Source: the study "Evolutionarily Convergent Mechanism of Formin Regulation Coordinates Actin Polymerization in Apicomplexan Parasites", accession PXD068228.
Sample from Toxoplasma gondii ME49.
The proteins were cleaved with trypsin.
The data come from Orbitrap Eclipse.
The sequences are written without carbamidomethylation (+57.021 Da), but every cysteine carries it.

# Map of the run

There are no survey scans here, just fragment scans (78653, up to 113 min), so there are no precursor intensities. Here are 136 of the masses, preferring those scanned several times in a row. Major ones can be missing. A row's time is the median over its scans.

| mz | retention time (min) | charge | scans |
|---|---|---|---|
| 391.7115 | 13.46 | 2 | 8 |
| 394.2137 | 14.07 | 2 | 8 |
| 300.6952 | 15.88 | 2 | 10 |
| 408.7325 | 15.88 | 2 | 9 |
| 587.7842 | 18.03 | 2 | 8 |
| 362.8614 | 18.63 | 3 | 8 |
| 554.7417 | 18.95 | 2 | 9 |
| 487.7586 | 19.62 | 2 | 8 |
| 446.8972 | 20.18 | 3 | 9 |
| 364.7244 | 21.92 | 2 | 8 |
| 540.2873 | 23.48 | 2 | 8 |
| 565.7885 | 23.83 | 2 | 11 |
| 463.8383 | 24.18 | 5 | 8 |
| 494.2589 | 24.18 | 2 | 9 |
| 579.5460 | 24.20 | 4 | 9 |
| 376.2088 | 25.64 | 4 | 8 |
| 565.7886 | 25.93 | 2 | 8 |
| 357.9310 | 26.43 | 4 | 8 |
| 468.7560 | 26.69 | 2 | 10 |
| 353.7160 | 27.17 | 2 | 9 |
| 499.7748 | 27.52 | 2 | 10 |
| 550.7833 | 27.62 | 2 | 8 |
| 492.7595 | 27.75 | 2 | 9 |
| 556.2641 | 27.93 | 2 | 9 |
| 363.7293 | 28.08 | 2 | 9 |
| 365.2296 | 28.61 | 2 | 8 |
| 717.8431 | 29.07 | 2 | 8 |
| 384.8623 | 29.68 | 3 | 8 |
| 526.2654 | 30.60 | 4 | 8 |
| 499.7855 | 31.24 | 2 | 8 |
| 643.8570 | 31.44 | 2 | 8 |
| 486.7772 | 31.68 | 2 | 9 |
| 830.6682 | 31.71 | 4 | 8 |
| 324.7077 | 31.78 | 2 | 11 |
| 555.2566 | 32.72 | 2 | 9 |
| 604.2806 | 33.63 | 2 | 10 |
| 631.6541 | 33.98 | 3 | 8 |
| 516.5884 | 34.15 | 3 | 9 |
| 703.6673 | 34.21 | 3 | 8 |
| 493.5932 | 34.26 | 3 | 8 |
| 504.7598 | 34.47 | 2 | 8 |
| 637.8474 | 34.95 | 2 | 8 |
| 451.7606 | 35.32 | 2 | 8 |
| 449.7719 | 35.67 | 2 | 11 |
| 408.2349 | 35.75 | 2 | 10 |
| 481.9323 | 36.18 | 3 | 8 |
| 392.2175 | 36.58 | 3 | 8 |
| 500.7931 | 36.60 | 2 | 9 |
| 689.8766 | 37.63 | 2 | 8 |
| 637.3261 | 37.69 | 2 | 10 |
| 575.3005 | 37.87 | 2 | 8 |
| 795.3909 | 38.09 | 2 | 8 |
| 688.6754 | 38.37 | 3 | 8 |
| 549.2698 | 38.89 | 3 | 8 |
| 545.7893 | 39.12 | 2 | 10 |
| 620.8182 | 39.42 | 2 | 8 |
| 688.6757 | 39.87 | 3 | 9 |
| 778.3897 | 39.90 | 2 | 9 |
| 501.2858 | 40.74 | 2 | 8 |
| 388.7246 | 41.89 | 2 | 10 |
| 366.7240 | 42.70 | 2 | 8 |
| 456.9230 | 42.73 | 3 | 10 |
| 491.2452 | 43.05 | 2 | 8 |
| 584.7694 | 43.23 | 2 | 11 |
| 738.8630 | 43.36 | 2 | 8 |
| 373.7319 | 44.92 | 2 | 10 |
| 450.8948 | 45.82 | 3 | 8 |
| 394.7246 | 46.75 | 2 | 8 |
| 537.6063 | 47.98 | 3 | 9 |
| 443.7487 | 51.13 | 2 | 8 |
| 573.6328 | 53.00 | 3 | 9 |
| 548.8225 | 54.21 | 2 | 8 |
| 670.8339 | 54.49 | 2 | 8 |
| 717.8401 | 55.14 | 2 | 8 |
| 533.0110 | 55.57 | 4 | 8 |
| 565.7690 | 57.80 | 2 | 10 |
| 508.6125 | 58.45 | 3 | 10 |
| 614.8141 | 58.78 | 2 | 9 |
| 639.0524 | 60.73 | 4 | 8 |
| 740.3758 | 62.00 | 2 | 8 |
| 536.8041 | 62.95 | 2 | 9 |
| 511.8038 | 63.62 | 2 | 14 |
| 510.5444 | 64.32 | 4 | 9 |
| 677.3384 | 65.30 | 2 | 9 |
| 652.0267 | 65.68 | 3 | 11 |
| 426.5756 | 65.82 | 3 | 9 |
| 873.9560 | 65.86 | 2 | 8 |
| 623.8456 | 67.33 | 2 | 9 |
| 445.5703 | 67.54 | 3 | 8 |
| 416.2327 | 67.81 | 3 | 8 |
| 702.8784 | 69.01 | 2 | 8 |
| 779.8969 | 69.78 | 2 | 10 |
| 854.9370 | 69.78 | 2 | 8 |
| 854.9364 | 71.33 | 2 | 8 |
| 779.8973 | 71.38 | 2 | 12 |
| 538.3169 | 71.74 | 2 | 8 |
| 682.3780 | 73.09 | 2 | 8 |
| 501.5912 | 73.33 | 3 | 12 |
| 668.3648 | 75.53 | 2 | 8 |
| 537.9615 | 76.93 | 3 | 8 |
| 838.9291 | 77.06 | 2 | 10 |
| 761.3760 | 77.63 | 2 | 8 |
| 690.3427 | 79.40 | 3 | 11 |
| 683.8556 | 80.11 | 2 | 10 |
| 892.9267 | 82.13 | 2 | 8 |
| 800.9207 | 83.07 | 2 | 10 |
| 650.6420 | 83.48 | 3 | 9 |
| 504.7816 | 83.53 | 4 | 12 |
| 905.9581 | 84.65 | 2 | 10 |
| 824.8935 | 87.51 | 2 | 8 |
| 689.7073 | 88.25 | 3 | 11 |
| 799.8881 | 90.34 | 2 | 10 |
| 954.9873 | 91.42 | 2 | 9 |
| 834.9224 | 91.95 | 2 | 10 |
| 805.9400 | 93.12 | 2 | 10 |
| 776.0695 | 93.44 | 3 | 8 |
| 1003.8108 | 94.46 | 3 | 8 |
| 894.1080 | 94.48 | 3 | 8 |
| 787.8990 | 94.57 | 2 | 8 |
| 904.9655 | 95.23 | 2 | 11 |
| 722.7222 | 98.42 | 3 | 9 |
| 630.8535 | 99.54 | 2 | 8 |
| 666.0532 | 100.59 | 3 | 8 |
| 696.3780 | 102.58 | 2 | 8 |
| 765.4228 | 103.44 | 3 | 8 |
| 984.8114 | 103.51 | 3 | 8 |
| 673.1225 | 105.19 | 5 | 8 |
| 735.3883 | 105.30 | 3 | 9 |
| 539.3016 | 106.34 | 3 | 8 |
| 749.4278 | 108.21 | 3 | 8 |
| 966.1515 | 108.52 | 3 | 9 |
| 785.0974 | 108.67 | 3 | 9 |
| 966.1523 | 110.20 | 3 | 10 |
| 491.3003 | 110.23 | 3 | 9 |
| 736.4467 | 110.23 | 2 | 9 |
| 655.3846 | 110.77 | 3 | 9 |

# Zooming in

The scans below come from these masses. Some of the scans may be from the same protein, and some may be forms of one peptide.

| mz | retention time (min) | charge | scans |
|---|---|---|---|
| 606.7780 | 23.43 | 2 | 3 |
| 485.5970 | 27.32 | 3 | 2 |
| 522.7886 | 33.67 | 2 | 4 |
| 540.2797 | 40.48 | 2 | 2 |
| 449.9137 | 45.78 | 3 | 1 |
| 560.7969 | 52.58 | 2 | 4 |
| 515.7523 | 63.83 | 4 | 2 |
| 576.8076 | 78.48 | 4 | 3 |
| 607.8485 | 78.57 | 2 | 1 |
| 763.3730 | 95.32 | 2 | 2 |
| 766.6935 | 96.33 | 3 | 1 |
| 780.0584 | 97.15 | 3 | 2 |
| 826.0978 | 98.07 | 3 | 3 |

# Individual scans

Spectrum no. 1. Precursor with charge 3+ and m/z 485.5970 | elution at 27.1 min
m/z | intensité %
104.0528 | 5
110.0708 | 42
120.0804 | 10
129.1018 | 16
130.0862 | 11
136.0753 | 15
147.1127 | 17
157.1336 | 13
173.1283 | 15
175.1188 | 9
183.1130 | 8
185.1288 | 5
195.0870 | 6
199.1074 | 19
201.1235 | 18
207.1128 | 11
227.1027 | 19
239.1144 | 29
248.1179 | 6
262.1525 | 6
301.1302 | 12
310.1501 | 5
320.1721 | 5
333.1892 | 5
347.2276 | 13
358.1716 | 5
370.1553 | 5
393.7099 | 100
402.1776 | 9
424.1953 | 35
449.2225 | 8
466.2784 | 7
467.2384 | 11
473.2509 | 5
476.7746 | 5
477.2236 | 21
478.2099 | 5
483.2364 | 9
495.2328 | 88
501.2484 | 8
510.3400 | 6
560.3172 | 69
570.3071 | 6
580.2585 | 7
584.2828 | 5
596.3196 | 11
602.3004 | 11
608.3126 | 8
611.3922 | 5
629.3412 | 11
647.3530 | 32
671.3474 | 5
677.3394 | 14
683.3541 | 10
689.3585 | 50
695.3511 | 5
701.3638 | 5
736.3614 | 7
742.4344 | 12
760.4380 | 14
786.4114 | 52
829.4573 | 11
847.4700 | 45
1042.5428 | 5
Fragment ions: 110.0708 is Imm-H, 129.1018 is y1-H2O, 130.0862 is y1-NH3, 136.0753 is Imm-Y, 147.1127 is y1, 173.1283 is internal-LS-CO, 183.1130 is internal-LS-H2O, 201.1235 is internal-LS, 239.1144 is b2, 248.1179 is b5^2, 301.1302 is internal-YH, 310.1501 is b3, 347.2276 is y3, 358.1716 is internal-TANA, 402.1776 is internal-YHT, 424.1953 is b4, 466.2784 is y4-H2O, 467.2384 is a5, 477.2236 is b5-H2O, 478.2099 is b5-NH3, 495.2328 is b5, 501.2484 is internal-SIYH, 608.3126 is b6, 629.3412 is y5-H2O, 647.3530 is y5, 677.3394 is b7-H2O, 695.3511 is b7, 742.4344 is y6-H2O, 760.4380 is y6, 829.4573 is y7-H2O, 847.4700 is y7
ID: HTANALSIYHTVK
Probability correct: 99%
Close rivals: n/a
Probable co-eluting peptide: ALPEGGIASR/2 at m/z 485.77, with 175.1188 is y1, 185.1288 is b2, 262.1525 is y2, 333.1892 is y3, 560.3172 is y6, 689.3585 is y7, 786.4114 is y8

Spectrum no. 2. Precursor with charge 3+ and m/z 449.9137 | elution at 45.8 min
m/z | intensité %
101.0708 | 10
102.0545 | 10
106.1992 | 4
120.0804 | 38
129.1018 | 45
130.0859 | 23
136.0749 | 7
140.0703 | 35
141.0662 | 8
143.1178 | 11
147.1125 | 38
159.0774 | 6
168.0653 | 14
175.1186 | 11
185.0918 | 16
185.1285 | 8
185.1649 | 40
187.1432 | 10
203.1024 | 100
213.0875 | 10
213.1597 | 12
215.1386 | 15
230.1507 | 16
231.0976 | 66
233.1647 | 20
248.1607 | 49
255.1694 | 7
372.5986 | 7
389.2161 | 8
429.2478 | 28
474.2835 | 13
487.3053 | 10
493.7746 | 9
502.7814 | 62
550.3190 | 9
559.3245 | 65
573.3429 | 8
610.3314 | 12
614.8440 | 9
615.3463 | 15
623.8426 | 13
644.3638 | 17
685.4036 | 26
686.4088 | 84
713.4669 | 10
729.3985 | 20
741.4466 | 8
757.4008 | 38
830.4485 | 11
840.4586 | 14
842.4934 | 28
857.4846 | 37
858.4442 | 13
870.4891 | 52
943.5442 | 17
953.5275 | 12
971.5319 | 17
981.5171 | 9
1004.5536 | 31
Fragment ions: 102.0545 is Imm-E, 120.0804 is Imm-F, 129.1018 is y1-H2O, 130.0859 is y1-NH3, 147.1125 is y1, 203.1024 is a2, 213.0875 is b2-H2O, 230.1507 is y2-H2O, 231.0976 is b2, 248.1607 is y2, 429.2478 is y8^2, 474.2835 is internal-LFGR, 493.7746 is y9-H2O^2, 502.7814 is y9^2, 550.3190 is y10-H2O^2, 559.3245 is y10^2, 614.8440 is y11-H2O^2, 623.8426 is y11^2, 644.3638 is y6, 840.4586 is y8-NH3, 857.4846 is y8, 953.5275 is b9-H2O, 971.5319 is b9, 1004.5536 is y9
ID: TELFGRPLGETK
Probability correct: 99%
Close rivals: n/a

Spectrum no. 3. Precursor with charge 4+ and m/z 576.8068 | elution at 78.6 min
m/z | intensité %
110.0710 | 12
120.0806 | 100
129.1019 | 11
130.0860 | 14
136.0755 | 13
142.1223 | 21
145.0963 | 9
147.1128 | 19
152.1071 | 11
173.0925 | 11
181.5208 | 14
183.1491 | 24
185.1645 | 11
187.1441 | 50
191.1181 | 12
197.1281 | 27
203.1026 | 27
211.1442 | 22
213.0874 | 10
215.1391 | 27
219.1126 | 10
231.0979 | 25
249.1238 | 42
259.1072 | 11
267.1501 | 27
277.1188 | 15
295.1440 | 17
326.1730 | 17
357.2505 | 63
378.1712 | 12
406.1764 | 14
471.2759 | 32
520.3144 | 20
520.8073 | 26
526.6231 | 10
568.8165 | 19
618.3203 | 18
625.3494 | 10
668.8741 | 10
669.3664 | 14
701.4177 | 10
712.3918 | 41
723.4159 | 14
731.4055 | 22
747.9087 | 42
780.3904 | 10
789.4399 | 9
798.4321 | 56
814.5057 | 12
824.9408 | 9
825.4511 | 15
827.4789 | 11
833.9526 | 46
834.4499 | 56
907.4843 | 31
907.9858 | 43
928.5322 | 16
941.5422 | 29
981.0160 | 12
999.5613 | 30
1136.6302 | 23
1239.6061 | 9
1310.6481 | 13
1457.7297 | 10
Fragment ions: 110.0710 is Imm-H, 120.0806 is Imm-F, 129.1019 is y1-H2O, 130.0860 is y1-NH3, 136.0755 is Imm-Y, 145.0963 is internal-AT-CO, 147.1128 is y1, 173.0925 is internal-AT, 183.1491 is internal-PI-CO, 187.1441 is a2, 191.1181 is internal-FA-CO, 197.1281 is b2-H2O, 203.1026 is internal-TE-CO, 211.1442 is internal-PI, 213.0874 is internal-TE-H2O, 215.1391 is b2, 219.1126 is internal-FA, 231.0979 is internal-TE, 249.1238 is internal-EF-CO, 259.1072 is internal-EF-H2O, 267.1501 is internal-FF-CO, 277.1188 is internal-EF, 295.1440 is internal-FF, 326.1730 is b3-H2O, 357.2505 is y3, 520.3144 is y4, 568.8165 is y10^2, 668.8741 is y12^2, 712.3918 is y13^2, 747.9087 is y14^2, 798.4321 is y15^2, 824.9408 is y16-H2O^2, 827.4789 is y7, 833.9526 is y16^2, 834.4499 is y16^2 M+1, 907.4843 is y17^2, 907.9858 is y17^2 M+1, 928.5322 is y8, 981.0160 is y18^2, 999.5613 is y9, 1136.6302 is y10
ID: LTEFFATASSLHATHGLYPIK
Probability correct: 99%
Close rivals: n/a

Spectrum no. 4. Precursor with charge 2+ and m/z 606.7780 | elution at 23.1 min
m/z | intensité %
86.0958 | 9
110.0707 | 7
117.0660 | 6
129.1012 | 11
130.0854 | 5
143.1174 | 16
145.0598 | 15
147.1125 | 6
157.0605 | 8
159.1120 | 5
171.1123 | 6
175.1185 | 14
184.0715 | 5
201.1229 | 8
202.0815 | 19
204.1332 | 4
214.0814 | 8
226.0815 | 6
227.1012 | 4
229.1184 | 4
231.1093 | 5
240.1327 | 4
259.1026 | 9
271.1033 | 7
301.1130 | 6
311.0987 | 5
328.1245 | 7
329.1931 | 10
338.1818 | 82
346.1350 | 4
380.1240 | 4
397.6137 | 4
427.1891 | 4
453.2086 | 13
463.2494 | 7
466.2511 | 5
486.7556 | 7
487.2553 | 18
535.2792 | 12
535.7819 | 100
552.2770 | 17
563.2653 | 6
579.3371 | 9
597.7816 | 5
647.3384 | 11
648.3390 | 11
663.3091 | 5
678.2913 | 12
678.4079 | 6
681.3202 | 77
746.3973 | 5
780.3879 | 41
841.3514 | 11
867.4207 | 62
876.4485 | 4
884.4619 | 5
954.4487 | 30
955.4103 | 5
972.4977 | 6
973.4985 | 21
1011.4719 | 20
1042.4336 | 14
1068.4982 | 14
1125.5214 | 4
Fragment ions: 117.0660 is a2, 145.0598 is b2, 175.1185 is y1, 184.0715 is b3-H2O, 201.1229 is internal-VE-CO, 202.0815 is b3, 229.1184 is internal-VE, 231.1093 is a4, 259.1026 is b4, 328.1245 is b5-H2O, 338.1818 is y2, 346.1350 is b5, 453.2086 is y3, 552.2770 is y4, 563.2653 is y11^2, 663.3091 is y5-H2O, 681.3202 is y5, 780.3879 is y6, 867.4207 is y7, 954.4487 is y8, 1011.4719 is y9, 1068.4982 is y10, 1125.5214 is y11
ID: SGGGSSVEVDYR
Probability correct: 99%
Close rivals: n/a

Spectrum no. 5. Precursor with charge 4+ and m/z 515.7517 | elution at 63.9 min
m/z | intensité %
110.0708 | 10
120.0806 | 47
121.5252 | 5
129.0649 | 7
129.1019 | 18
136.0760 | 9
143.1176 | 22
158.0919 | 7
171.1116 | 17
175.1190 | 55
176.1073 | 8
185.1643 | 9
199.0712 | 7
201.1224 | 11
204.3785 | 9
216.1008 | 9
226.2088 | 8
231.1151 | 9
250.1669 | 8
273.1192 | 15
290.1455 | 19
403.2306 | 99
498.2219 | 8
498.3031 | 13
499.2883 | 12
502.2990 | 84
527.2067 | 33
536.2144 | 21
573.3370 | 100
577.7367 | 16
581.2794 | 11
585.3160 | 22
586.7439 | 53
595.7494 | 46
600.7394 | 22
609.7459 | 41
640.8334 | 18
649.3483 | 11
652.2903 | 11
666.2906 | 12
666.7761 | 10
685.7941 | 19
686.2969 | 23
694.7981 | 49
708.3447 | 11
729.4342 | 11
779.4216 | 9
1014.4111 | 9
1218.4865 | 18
Fragment ions: 110.0708 is Imm-H, 120.0806 is Imm-F, 136.0760 is Imm-Y, 143.1176 is internal-LG-CO, 158.0919 is y1-NH3, 171.1116 is internal-LG, 175.1190 is y1, 199.0712 is b2-H2O, 273.1192 is y2-NH3, 290.1455 is y2, 403.2306 is y3, 502.2990 is y4, 527.2067 is b10-H2O^2, 536.2144 is b10^2, 573.3370 is y5, 600.7394 is b11-H2O^2, 609.7459 is b11^2, 666.2906 is b12^2, 685.7941 is b13-H2O^2, 686.2969 is b13-H2O^2 M+1, 694.7981 is b13^2, 729.4342 is y7, 1218.4865 is b11
ID: ESSYSHHADGFLGVAVIDR
Probability correct: 99%
Close rivals: n/a

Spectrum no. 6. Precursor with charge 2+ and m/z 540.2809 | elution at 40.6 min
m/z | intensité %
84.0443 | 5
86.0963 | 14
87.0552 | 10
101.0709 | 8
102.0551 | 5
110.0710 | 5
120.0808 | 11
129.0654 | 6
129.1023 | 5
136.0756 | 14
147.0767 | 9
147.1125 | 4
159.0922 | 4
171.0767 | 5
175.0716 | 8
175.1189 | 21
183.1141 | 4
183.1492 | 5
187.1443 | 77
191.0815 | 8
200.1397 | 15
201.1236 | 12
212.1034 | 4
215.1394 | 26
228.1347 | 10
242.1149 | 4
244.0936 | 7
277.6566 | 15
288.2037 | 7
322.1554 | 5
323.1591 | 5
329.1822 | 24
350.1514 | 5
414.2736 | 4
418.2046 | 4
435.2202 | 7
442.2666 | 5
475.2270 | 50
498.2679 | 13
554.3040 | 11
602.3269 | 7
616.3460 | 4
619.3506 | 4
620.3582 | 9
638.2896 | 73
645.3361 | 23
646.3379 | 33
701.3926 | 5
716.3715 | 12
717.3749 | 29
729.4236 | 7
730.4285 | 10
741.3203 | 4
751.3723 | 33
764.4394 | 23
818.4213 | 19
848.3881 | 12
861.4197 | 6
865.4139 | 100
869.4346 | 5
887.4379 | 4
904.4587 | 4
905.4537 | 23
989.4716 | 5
Fragment ions: 86.0963 is Imm-L/I, 87.0552 is Imm-N, 101.0709 is internal-GA-CO, 129.0654 is internal-GA, 136.0756 is Imm-Y, 175.1189 is y1, 187.1443 is a2, 200.1397 is internal-LN-CO, 215.1394 is b2, 228.1347 is internal-LN, 244.0936 is internal-AGD, 329.1822 is b3, 414.2736 is a4, 418.2046 is y4, 442.2666 is b4, 475.2270 is y5, 638.2896 is y6, 751.3723 is y7, 848.3881 is y8-NH3, 865.4139 is y8
ID: TLNLYGAGDR
Probability correct: 90%
Close rivals: n/a

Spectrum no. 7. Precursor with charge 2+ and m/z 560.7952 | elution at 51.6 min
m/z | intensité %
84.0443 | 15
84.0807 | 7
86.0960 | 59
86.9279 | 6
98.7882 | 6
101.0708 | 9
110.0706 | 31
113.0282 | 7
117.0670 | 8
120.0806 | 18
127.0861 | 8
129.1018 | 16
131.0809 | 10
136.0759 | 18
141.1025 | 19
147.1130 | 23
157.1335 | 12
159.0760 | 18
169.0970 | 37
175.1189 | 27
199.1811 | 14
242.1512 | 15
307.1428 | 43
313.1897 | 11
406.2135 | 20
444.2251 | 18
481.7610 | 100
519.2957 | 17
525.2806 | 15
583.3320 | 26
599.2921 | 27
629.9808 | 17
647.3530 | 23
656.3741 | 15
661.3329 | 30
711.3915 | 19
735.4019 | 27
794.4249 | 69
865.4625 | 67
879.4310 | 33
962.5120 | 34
Fragment ions: 84.0443 is Imm-Q-NH3, 84.0807 is Imm-K-NH3, 86.0960 is Imm-L/I, 101.0708 is Imm-Q, 120.0806 is Imm-F, 129.1018 is y1-H2O, 131.0809 is a2, 141.1025 is internal-PA-CO, 147.1130 is y1, 159.0760 is b2, 169.0970 is internal-PA, 242.1512 is internal-QL, 307.1428 is y2, 406.2135 is y3, 444.2251 is internal-PAFQ, 481.7610 is y8^2, 519.2957 is y4, 525.2806 is y9^2, 647.3530 is y5, 656.3741 is internal-PAFQLV, 794.4249 is y6, 865.4625 is y7, 962.5120 is y8
ID: ASPAFQLVCK
Probability correct: 99%
Close rivals: n/a

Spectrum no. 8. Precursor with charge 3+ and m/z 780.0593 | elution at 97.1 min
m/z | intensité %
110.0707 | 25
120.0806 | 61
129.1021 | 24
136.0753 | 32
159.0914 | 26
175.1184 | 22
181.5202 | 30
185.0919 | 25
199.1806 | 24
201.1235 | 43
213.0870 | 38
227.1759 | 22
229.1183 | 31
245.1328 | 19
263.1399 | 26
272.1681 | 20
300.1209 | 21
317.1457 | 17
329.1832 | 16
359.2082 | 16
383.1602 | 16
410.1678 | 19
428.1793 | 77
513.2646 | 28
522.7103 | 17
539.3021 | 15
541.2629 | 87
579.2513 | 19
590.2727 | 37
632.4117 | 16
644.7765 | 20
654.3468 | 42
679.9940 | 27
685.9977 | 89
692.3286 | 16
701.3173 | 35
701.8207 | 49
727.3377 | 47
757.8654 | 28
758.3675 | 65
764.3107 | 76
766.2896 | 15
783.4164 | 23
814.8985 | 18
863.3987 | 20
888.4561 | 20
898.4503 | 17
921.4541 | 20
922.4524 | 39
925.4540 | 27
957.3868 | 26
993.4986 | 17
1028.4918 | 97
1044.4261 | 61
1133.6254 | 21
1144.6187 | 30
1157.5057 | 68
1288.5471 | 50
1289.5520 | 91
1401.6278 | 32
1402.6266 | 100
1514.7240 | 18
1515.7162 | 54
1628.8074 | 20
Fragment ions: 110.0707 is Imm-H, 175.1184 is y1, 272.1681 is y2, 300.1209 is internal-PDS, 329.1832 is internal-SQI, 359.2082 is y3, 428.1793 is internal-PDSQ, 522.7103 is y9^2, 541.2629 is internal-PDSQI, 579.2513 is y10^2, 590.2727 is y5, 644.7765 is y11^2, 654.3468 is internal-PDSQII, 701.3173 is y12^2, 701.8207 is y12^2 M+1, 727.3377 is y6, 757.8654 is y13^2, 957.3868 is y8, 1044.4261 is y9, 1157.5057 is y10, 1288.5471 is y11, 1401.6278 is y12, 1514.7240 is y13
ID: LGIPDSQIILMLSDDHACSPR
Probability correct: 98%
Close rivals: n/a

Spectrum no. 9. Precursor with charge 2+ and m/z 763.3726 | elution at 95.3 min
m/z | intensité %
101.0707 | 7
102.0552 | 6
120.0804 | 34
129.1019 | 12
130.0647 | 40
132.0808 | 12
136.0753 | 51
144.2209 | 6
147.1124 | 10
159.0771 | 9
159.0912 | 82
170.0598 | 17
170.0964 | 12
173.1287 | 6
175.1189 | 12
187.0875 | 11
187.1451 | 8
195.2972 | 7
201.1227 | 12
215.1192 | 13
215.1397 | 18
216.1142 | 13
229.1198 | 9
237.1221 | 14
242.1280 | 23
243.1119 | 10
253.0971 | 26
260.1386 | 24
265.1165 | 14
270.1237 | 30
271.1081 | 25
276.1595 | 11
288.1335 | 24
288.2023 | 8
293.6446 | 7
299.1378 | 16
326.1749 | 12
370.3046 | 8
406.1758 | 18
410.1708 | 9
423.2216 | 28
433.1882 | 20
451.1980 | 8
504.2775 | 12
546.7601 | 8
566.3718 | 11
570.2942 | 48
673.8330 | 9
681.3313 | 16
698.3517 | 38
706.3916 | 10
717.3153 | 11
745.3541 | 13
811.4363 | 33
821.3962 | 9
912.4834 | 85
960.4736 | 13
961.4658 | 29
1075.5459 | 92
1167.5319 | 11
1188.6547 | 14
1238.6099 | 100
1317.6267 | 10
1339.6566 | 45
Fragment ions: 101.0707 is Imm-Q, 102.0552 is Imm-E, 120.0804 is Imm-F, 129.1019 is y1-H2O, 136.0753 is Imm-Y, 147.1124 is y1, 159.0912 is Imm-W, 187.1451 is internal-TL-CO, 215.1397 is internal-TL, 237.1221 is internal-TY-CO, 260.1386 is a2, 265.1165 is internal-TY, 270.1237 is b2-H2O, 288.1335 is b2, 423.2216 is y3, 433.1882 is b3-H2O, 451.1980 is b3, 570.2942 is y4, 681.3313 is y5-NH3, 698.3517 is y5, 811.4363 is y6, 912.4834 is y7, 1075.5459 is y8, 1238.6099 is y9, 1339.6566 is y10
ID: WTYYTLQFFEK
Probability correct: 99%
Close rivals: n/a

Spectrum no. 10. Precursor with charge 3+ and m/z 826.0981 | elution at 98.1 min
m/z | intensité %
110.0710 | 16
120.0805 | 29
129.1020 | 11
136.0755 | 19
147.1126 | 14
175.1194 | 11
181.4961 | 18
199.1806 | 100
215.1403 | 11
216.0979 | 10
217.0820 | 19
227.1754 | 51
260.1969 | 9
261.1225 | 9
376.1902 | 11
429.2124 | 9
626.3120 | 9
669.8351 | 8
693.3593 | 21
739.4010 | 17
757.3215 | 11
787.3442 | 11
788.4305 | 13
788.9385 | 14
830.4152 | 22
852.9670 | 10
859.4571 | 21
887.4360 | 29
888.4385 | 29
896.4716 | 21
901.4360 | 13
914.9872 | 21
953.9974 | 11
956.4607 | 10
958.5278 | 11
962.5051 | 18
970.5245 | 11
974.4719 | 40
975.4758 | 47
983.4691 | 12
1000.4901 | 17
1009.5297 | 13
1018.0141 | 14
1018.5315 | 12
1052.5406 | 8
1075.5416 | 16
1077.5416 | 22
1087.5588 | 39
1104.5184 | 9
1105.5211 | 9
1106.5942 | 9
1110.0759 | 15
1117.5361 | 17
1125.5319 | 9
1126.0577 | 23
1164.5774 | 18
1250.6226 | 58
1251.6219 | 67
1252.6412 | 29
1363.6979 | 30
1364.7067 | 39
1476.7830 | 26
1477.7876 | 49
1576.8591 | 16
Fragment ions: 110.0710 is Imm-H, 120.0805 is Imm-F, 129.1020 is y1-H2O, 136.0755 is Imm-Y, 147.1126 is y1, 199.1806 is a2, 215.1403 is internal-LT, 216.0979 is internal-SQ, 217.0820 is internal-TD, 227.1754 is b2, 260.1969 is y2, 429.2124 is internal-NSQV, 693.3593 is y7, 788.4305 is y15^2, 788.9385 is y15^2 M+1, 830.4152 is y8, 887.4360 is y9, 888.4385 is y9 M+1, 901.4360 is b8, 956.4607 is y10-H2O, 974.4719 is y10, 975.4758 is y10 M+1, 983.4691 is b9-NH3, 1000.4901 is b9, 1087.5588 is y11, 1250.6226 is y12, 1251.6219 is y12 M+1, 1363.6979 is y13, 1364.7067 is y13 M+1, 1476.7830 is y14
ID: LLTDENSQVLLYLSGHGGDGFLK
Probability correct: 99%
Close rivals: n/a

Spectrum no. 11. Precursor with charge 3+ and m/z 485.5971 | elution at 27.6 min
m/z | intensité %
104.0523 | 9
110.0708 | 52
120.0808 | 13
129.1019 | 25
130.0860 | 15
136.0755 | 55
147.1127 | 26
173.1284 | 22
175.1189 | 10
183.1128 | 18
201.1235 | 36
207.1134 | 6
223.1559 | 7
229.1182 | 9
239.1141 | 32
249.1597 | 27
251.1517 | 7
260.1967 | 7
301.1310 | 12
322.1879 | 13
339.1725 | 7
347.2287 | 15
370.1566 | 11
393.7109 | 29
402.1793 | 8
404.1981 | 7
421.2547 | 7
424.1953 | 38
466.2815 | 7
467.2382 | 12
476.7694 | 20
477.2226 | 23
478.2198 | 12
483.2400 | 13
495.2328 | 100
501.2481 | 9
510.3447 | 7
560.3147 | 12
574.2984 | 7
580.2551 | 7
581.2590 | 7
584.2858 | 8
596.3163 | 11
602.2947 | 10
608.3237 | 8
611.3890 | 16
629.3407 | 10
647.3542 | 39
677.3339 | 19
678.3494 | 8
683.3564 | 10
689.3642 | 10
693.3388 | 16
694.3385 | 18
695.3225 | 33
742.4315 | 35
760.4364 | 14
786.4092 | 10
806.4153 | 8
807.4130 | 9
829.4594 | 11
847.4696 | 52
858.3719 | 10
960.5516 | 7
The same precursor as scan 1. Recurring here: that scan's b4, b5, b6, y1, y3, y5, y6 and y7.
Fragment ions: 110.0708 is Imm-H, 129.1019 is y1-H2O, 130.0860 is y1-NH3, 136.0755 is Imm-Y, 147.1127 is y1, 173.1284 is internal-LS-CO, 183.1128 is internal-LS-H2O, 201.1235 is internal-LS, 239.1141 is b2, 301.1310 is internal-YH, 339.1725 is b7-H2O^2, 347.2287 is y3, 402.1793 is internal-YHT, 424.1953 is b4, 466.2815 is y4-H2O, 467.2382 is a5, 477.2226 is b5-H2O, 495.2328 is b5, 501.2481 is internal-SIYH, 608.3237 is b6, 629.3407 is y5-H2O, 647.3542 is y5, 677.3339 is b7-H2O, 742.4315 is y6-H2O, 760.4364 is y6, 829.4594 is y7-H2O, 847.4696 is y7, 960.5516 is y8
ID: HTANALSIYHTVK
Probability correct: 99%
Close rivals: n/a

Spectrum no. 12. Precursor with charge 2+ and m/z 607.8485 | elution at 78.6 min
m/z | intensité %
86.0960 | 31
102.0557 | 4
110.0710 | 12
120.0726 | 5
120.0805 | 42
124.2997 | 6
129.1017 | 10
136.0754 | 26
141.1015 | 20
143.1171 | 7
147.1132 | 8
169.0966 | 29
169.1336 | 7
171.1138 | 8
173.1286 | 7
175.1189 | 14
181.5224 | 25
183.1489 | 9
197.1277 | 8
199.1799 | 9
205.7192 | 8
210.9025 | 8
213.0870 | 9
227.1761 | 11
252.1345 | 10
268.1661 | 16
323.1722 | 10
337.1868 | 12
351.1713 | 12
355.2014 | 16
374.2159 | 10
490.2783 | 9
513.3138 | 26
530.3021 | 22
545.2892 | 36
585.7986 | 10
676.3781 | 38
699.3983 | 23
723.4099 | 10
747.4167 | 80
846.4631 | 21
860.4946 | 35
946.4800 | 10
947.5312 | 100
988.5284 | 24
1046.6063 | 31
Fragment ions: 86.0960 is Imm-L/I, 120.0805 is Imm-F, 141.1015 is a2, 169.0966 is b2, 169.1336 is internal-PV-CO, 175.1189 is y1, 197.1277 is internal-PV, 268.1661 is b3, 337.1868 is b4-H2O, 355.2014 is b4, 374.2159 is y7^2, 490.2783 is y4, 676.3781 is y6, 747.4167 is y7, 860.4946 is y8, 947.5312 is y9, 1046.6063 is y10
ID: APVSIASVFAPR
Probability correct: 99%
Close rivals: n/a

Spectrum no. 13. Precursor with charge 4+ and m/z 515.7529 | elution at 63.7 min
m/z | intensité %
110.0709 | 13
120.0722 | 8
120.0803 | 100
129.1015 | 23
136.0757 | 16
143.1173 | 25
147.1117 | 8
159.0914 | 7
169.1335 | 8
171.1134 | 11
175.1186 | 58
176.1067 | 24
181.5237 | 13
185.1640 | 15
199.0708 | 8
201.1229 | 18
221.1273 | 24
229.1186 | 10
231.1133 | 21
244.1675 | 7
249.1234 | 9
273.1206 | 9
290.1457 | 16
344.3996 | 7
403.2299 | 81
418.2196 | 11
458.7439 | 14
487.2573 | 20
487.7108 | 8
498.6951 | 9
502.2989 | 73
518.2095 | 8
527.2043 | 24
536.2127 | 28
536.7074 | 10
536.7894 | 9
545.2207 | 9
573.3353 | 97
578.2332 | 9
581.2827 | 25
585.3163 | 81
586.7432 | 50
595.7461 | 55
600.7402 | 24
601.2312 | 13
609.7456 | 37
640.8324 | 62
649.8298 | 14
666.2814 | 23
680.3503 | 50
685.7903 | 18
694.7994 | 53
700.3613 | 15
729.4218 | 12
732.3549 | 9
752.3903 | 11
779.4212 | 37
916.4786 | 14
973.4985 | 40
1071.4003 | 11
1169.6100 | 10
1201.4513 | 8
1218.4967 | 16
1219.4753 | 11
Same precursor as scan 5 and at about the same time. Recurring here: scan 5's b12^2, b13^2, y1, y2, y3, y4, y5 and y7.
Fragment ions: 110.0709 is Imm-H, 120.0803 is Imm-F, 136.0757 is Imm-Y, 143.1173 is internal-LG-CO, 171.1134 is internal-LG, 175.1186 is y1, 199.0708 is b2-H2O, 201.1229 is internal-ID-CO, 229.1186 is internal-ID, 273.1206 is y2-NH3, 290.1457 is y2, 403.2299 is y3, 498.6951 is b9-H2O^2, 502.2989 is y4, 527.2043 is b10-H2O^2, 536.2127 is b10^2, 573.3353 is y5, 600.7402 is b11-H2O^2, 609.7456 is b11^2, 666.2814 is b12^2, 685.7903 is b13-H2O^2, 694.7994 is b13^2, 729.4218 is y7, 1071.4003 is b10, 1218.4967 is b11
ID: ESSYSHHADGFLGVAVIDR
Probability correct: 99%
Close rivals: n/a
Probable co-eluting peptide: FTEPVGHVVYGWR/3 at m/z 516.27, with 249.1234 is b2, 418.2196 is y3, 581.2827 is y4, 680.3503 is y5, 779.4212 is y6, 916.4786 is y7, 973.4985 is y8

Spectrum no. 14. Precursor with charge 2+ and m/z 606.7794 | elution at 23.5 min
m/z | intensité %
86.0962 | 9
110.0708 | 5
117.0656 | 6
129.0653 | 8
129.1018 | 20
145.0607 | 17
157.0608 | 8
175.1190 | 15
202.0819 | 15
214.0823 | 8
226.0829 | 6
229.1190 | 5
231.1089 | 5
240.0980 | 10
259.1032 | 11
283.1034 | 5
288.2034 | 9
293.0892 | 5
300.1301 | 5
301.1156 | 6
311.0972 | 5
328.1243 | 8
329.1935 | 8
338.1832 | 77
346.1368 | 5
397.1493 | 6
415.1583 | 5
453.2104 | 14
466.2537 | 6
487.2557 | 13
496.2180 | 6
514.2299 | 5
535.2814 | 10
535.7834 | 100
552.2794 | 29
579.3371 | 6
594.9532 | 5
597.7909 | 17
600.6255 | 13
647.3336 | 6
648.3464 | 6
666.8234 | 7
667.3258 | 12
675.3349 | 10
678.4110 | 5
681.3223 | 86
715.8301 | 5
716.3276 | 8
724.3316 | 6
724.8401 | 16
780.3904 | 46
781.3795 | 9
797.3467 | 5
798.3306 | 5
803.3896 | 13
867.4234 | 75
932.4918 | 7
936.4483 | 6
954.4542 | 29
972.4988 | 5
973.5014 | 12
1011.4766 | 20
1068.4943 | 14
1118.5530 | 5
Same precursor as scan 4 and at about the same time. Recurring here: scan 4's y3, y4, y5, y6, y7, y8, y9 and y10.
Fragment ions: 117.0656 is a2, 145.0607 is b2, 175.1190 is y1, 202.0819 is b3, 229.1190 is internal-VE, 231.1089 is a4, 259.1032 is b4, 328.1243 is b5-H2O, 338.1832 is y2, 346.1368 is b5, 415.1583 is b6-H2O, 453.2104 is y3, 514.2299 is b7-H2O, 552.2794 is y4, 681.3223 is y5, 780.3904 is y6, 867.4234 is y7, 936.4483 is y8-H2O, 954.4542 is y8, 1011.4766 is y9, 1068.4943 is y10
ID: SGGGSSVEVDYR
Probability correct: 99%
Close rivals: n/a

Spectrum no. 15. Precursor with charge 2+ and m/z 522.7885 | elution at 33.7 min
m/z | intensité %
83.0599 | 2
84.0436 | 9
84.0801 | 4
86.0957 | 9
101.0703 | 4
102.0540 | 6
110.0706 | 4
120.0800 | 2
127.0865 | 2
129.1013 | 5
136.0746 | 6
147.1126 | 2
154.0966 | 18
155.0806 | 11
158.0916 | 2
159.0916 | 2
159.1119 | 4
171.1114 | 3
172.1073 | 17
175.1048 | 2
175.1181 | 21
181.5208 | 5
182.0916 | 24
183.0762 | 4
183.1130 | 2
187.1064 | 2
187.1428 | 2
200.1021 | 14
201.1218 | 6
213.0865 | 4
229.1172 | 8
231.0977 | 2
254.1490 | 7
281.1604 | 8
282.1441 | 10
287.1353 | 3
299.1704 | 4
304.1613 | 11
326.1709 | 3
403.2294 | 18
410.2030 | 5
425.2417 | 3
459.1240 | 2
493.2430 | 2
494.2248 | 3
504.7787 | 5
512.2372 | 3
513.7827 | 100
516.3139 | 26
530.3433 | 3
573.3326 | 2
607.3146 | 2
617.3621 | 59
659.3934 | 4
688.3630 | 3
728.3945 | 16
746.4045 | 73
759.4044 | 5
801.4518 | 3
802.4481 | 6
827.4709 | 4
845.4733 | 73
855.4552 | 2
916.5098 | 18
Fragment ions: 84.0436 is Imm-E-H2O, 86.0957 is Imm-L/I, 101.0703 is a1, 102.0540 is Imm-E, 158.0916 is y1-NH3, 171.1114 is internal-AV, 172.1073 is a2, 175.1181 is y1, 182.0916 is b2-H2O, 183.0762 is b2-NH3, 200.1021 is b2, 201.1218 is internal-VE-CO, 213.0865 is internal-ET-H2O, 229.1172 is internal-VE, 231.0977 is internal-ET, 281.1604 is b3-H2O, 282.1441 is b3-NH3, 287.1353 is y2-NH3, 299.1704 is b3, 304.1613 is y2, 403.2294 is y3, 410.2030 is b4-H2O, 512.2372 is b5-NH3, 513.7827 is precursor-H2O^2, 516.3139 is y4, 617.3621 is y5, 728.3945 is y6-H2O, 746.4045 is y6, 845.4733 is y7, 916.5098 is y8
ID: QAVETLVER
Probability correct: 99%
Close rivals: n/a

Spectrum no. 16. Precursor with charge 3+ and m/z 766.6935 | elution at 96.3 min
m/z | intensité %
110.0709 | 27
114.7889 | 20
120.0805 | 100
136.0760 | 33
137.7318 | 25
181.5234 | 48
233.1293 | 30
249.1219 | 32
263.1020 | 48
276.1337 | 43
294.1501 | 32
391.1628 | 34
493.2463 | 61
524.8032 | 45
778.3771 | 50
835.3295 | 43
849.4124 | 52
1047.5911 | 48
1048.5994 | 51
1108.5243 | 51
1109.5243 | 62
Fragment ions: 120.0805 is Imm-F, 276.1337 is b2, 294.1501 is y2, 391.1628 is b3, 493.2463 is y4, 778.3771 is y7, 835.3295 is b6, 849.4124 is y8
ID: FQDWEEISSVDLADAVAQM(+15.99)K
Probability correct: 90%
Close rivals: n/a

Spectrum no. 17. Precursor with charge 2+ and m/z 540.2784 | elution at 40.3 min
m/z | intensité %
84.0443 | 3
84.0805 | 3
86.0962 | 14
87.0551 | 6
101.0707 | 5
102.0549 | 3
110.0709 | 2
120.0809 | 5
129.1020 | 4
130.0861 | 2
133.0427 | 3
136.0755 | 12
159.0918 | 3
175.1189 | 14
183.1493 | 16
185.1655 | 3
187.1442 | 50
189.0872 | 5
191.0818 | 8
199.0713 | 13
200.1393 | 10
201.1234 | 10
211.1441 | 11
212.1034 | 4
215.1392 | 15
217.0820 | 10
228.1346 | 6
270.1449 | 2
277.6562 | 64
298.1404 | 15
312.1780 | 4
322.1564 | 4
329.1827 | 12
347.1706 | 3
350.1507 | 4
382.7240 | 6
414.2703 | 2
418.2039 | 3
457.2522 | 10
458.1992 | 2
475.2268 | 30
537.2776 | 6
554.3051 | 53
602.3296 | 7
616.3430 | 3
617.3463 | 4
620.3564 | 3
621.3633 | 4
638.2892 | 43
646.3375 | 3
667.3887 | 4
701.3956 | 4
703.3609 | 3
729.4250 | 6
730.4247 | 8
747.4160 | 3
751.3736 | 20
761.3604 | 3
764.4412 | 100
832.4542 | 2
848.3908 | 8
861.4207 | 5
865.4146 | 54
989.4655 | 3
The same precursor as scan 6 and at about the same time. Shared peaks include scan 6's b2, b3, y1, y4, y5, y6, y7 and y8.
Fragment ions: 86.0962 is Imm-L/I, 87.0551 is Imm-N, 136.0755 is Imm-Y, 175.1189 is y1, 187.1442 is a2, 215.1392 is b2, 329.1827 is b3, 347.1706 is y3, 418.2039 is y4, 458.1992 is y5-NH3, 475.2268 is y5, 638.2892 is y6, 751.3736 is y7, 848.3908 is y8-NH3, 865.4146 is y8
ID: TLNLYGAGDR
Probability correct: 99%
Close rivals: n/a

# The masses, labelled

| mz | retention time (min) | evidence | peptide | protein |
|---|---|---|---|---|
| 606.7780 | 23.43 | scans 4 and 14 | SGGGSSVEVDYR | Peptidase c13 family protein (A0A125YT52) |
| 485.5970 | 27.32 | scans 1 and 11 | HTANALSIYHTVK | Peptidase c13 family protein (A0A125YT52) |
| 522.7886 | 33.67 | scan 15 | QAVETLVER | Peptidase c13 family protein (A0A125YT52) |
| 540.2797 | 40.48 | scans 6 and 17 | TLNLYGAGDR | Peptidase c13 family protein (A0A125YT52) |
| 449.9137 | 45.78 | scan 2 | TELFGRPLGETK | Peptidase c13 family protein (A0A125YT52) |
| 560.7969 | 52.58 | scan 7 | ASPAFQLVCK | Macro domain-containing protein (A0A7J6K7I0) |
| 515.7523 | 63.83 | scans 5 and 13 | ESSYSHHADGFLGVAVIDR | Peptidase c13 family protein (A0A125YT52) |
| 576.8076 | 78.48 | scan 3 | LTEFFATASSLHATHGLYPIK | Peptidase c13 family protein (A0A125YT52) |
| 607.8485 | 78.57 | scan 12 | APVSIASVFAPR | Macro domain-containing protein (A0A7J6K7I0) |
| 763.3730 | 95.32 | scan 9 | WTYYTLQFFEK | Peptidase c13 family protein (A0A125YT52) |
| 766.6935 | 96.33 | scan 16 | FQDWEEISSVDLADAVAQM(+15.99)K | Peptidase c13 family protein (A0A125YT52) |
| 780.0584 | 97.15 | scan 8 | LGIPDSQIILMLSDDHACSPR | Peptidase c13 family protein (A0A125YT52) |
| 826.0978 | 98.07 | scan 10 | LLTDENSQVLLYLSGHGGDGFLK | Peptidase c13 family protein (A0A125YT52) |

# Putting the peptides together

- Scans 1, 2, 3, 4, 5, 6, 8, 9, 10, 11, 13, 14, 15, 16 and 17: 11 peptides of Peptidase c13 family protein (TGME49_252440, A0A125YT52). These scans cover residues 116-128, 130-150, 164-185, 212-254, 293-322, 353-385 and 563-571 of its 604 residues.
- Scans 7 and 12: 2 peptides of Macro domain-containing protein (TGRH88_030910, A0A7J6K7I0). These scans cover residues 107-116 and 216-227 of its 817 residues.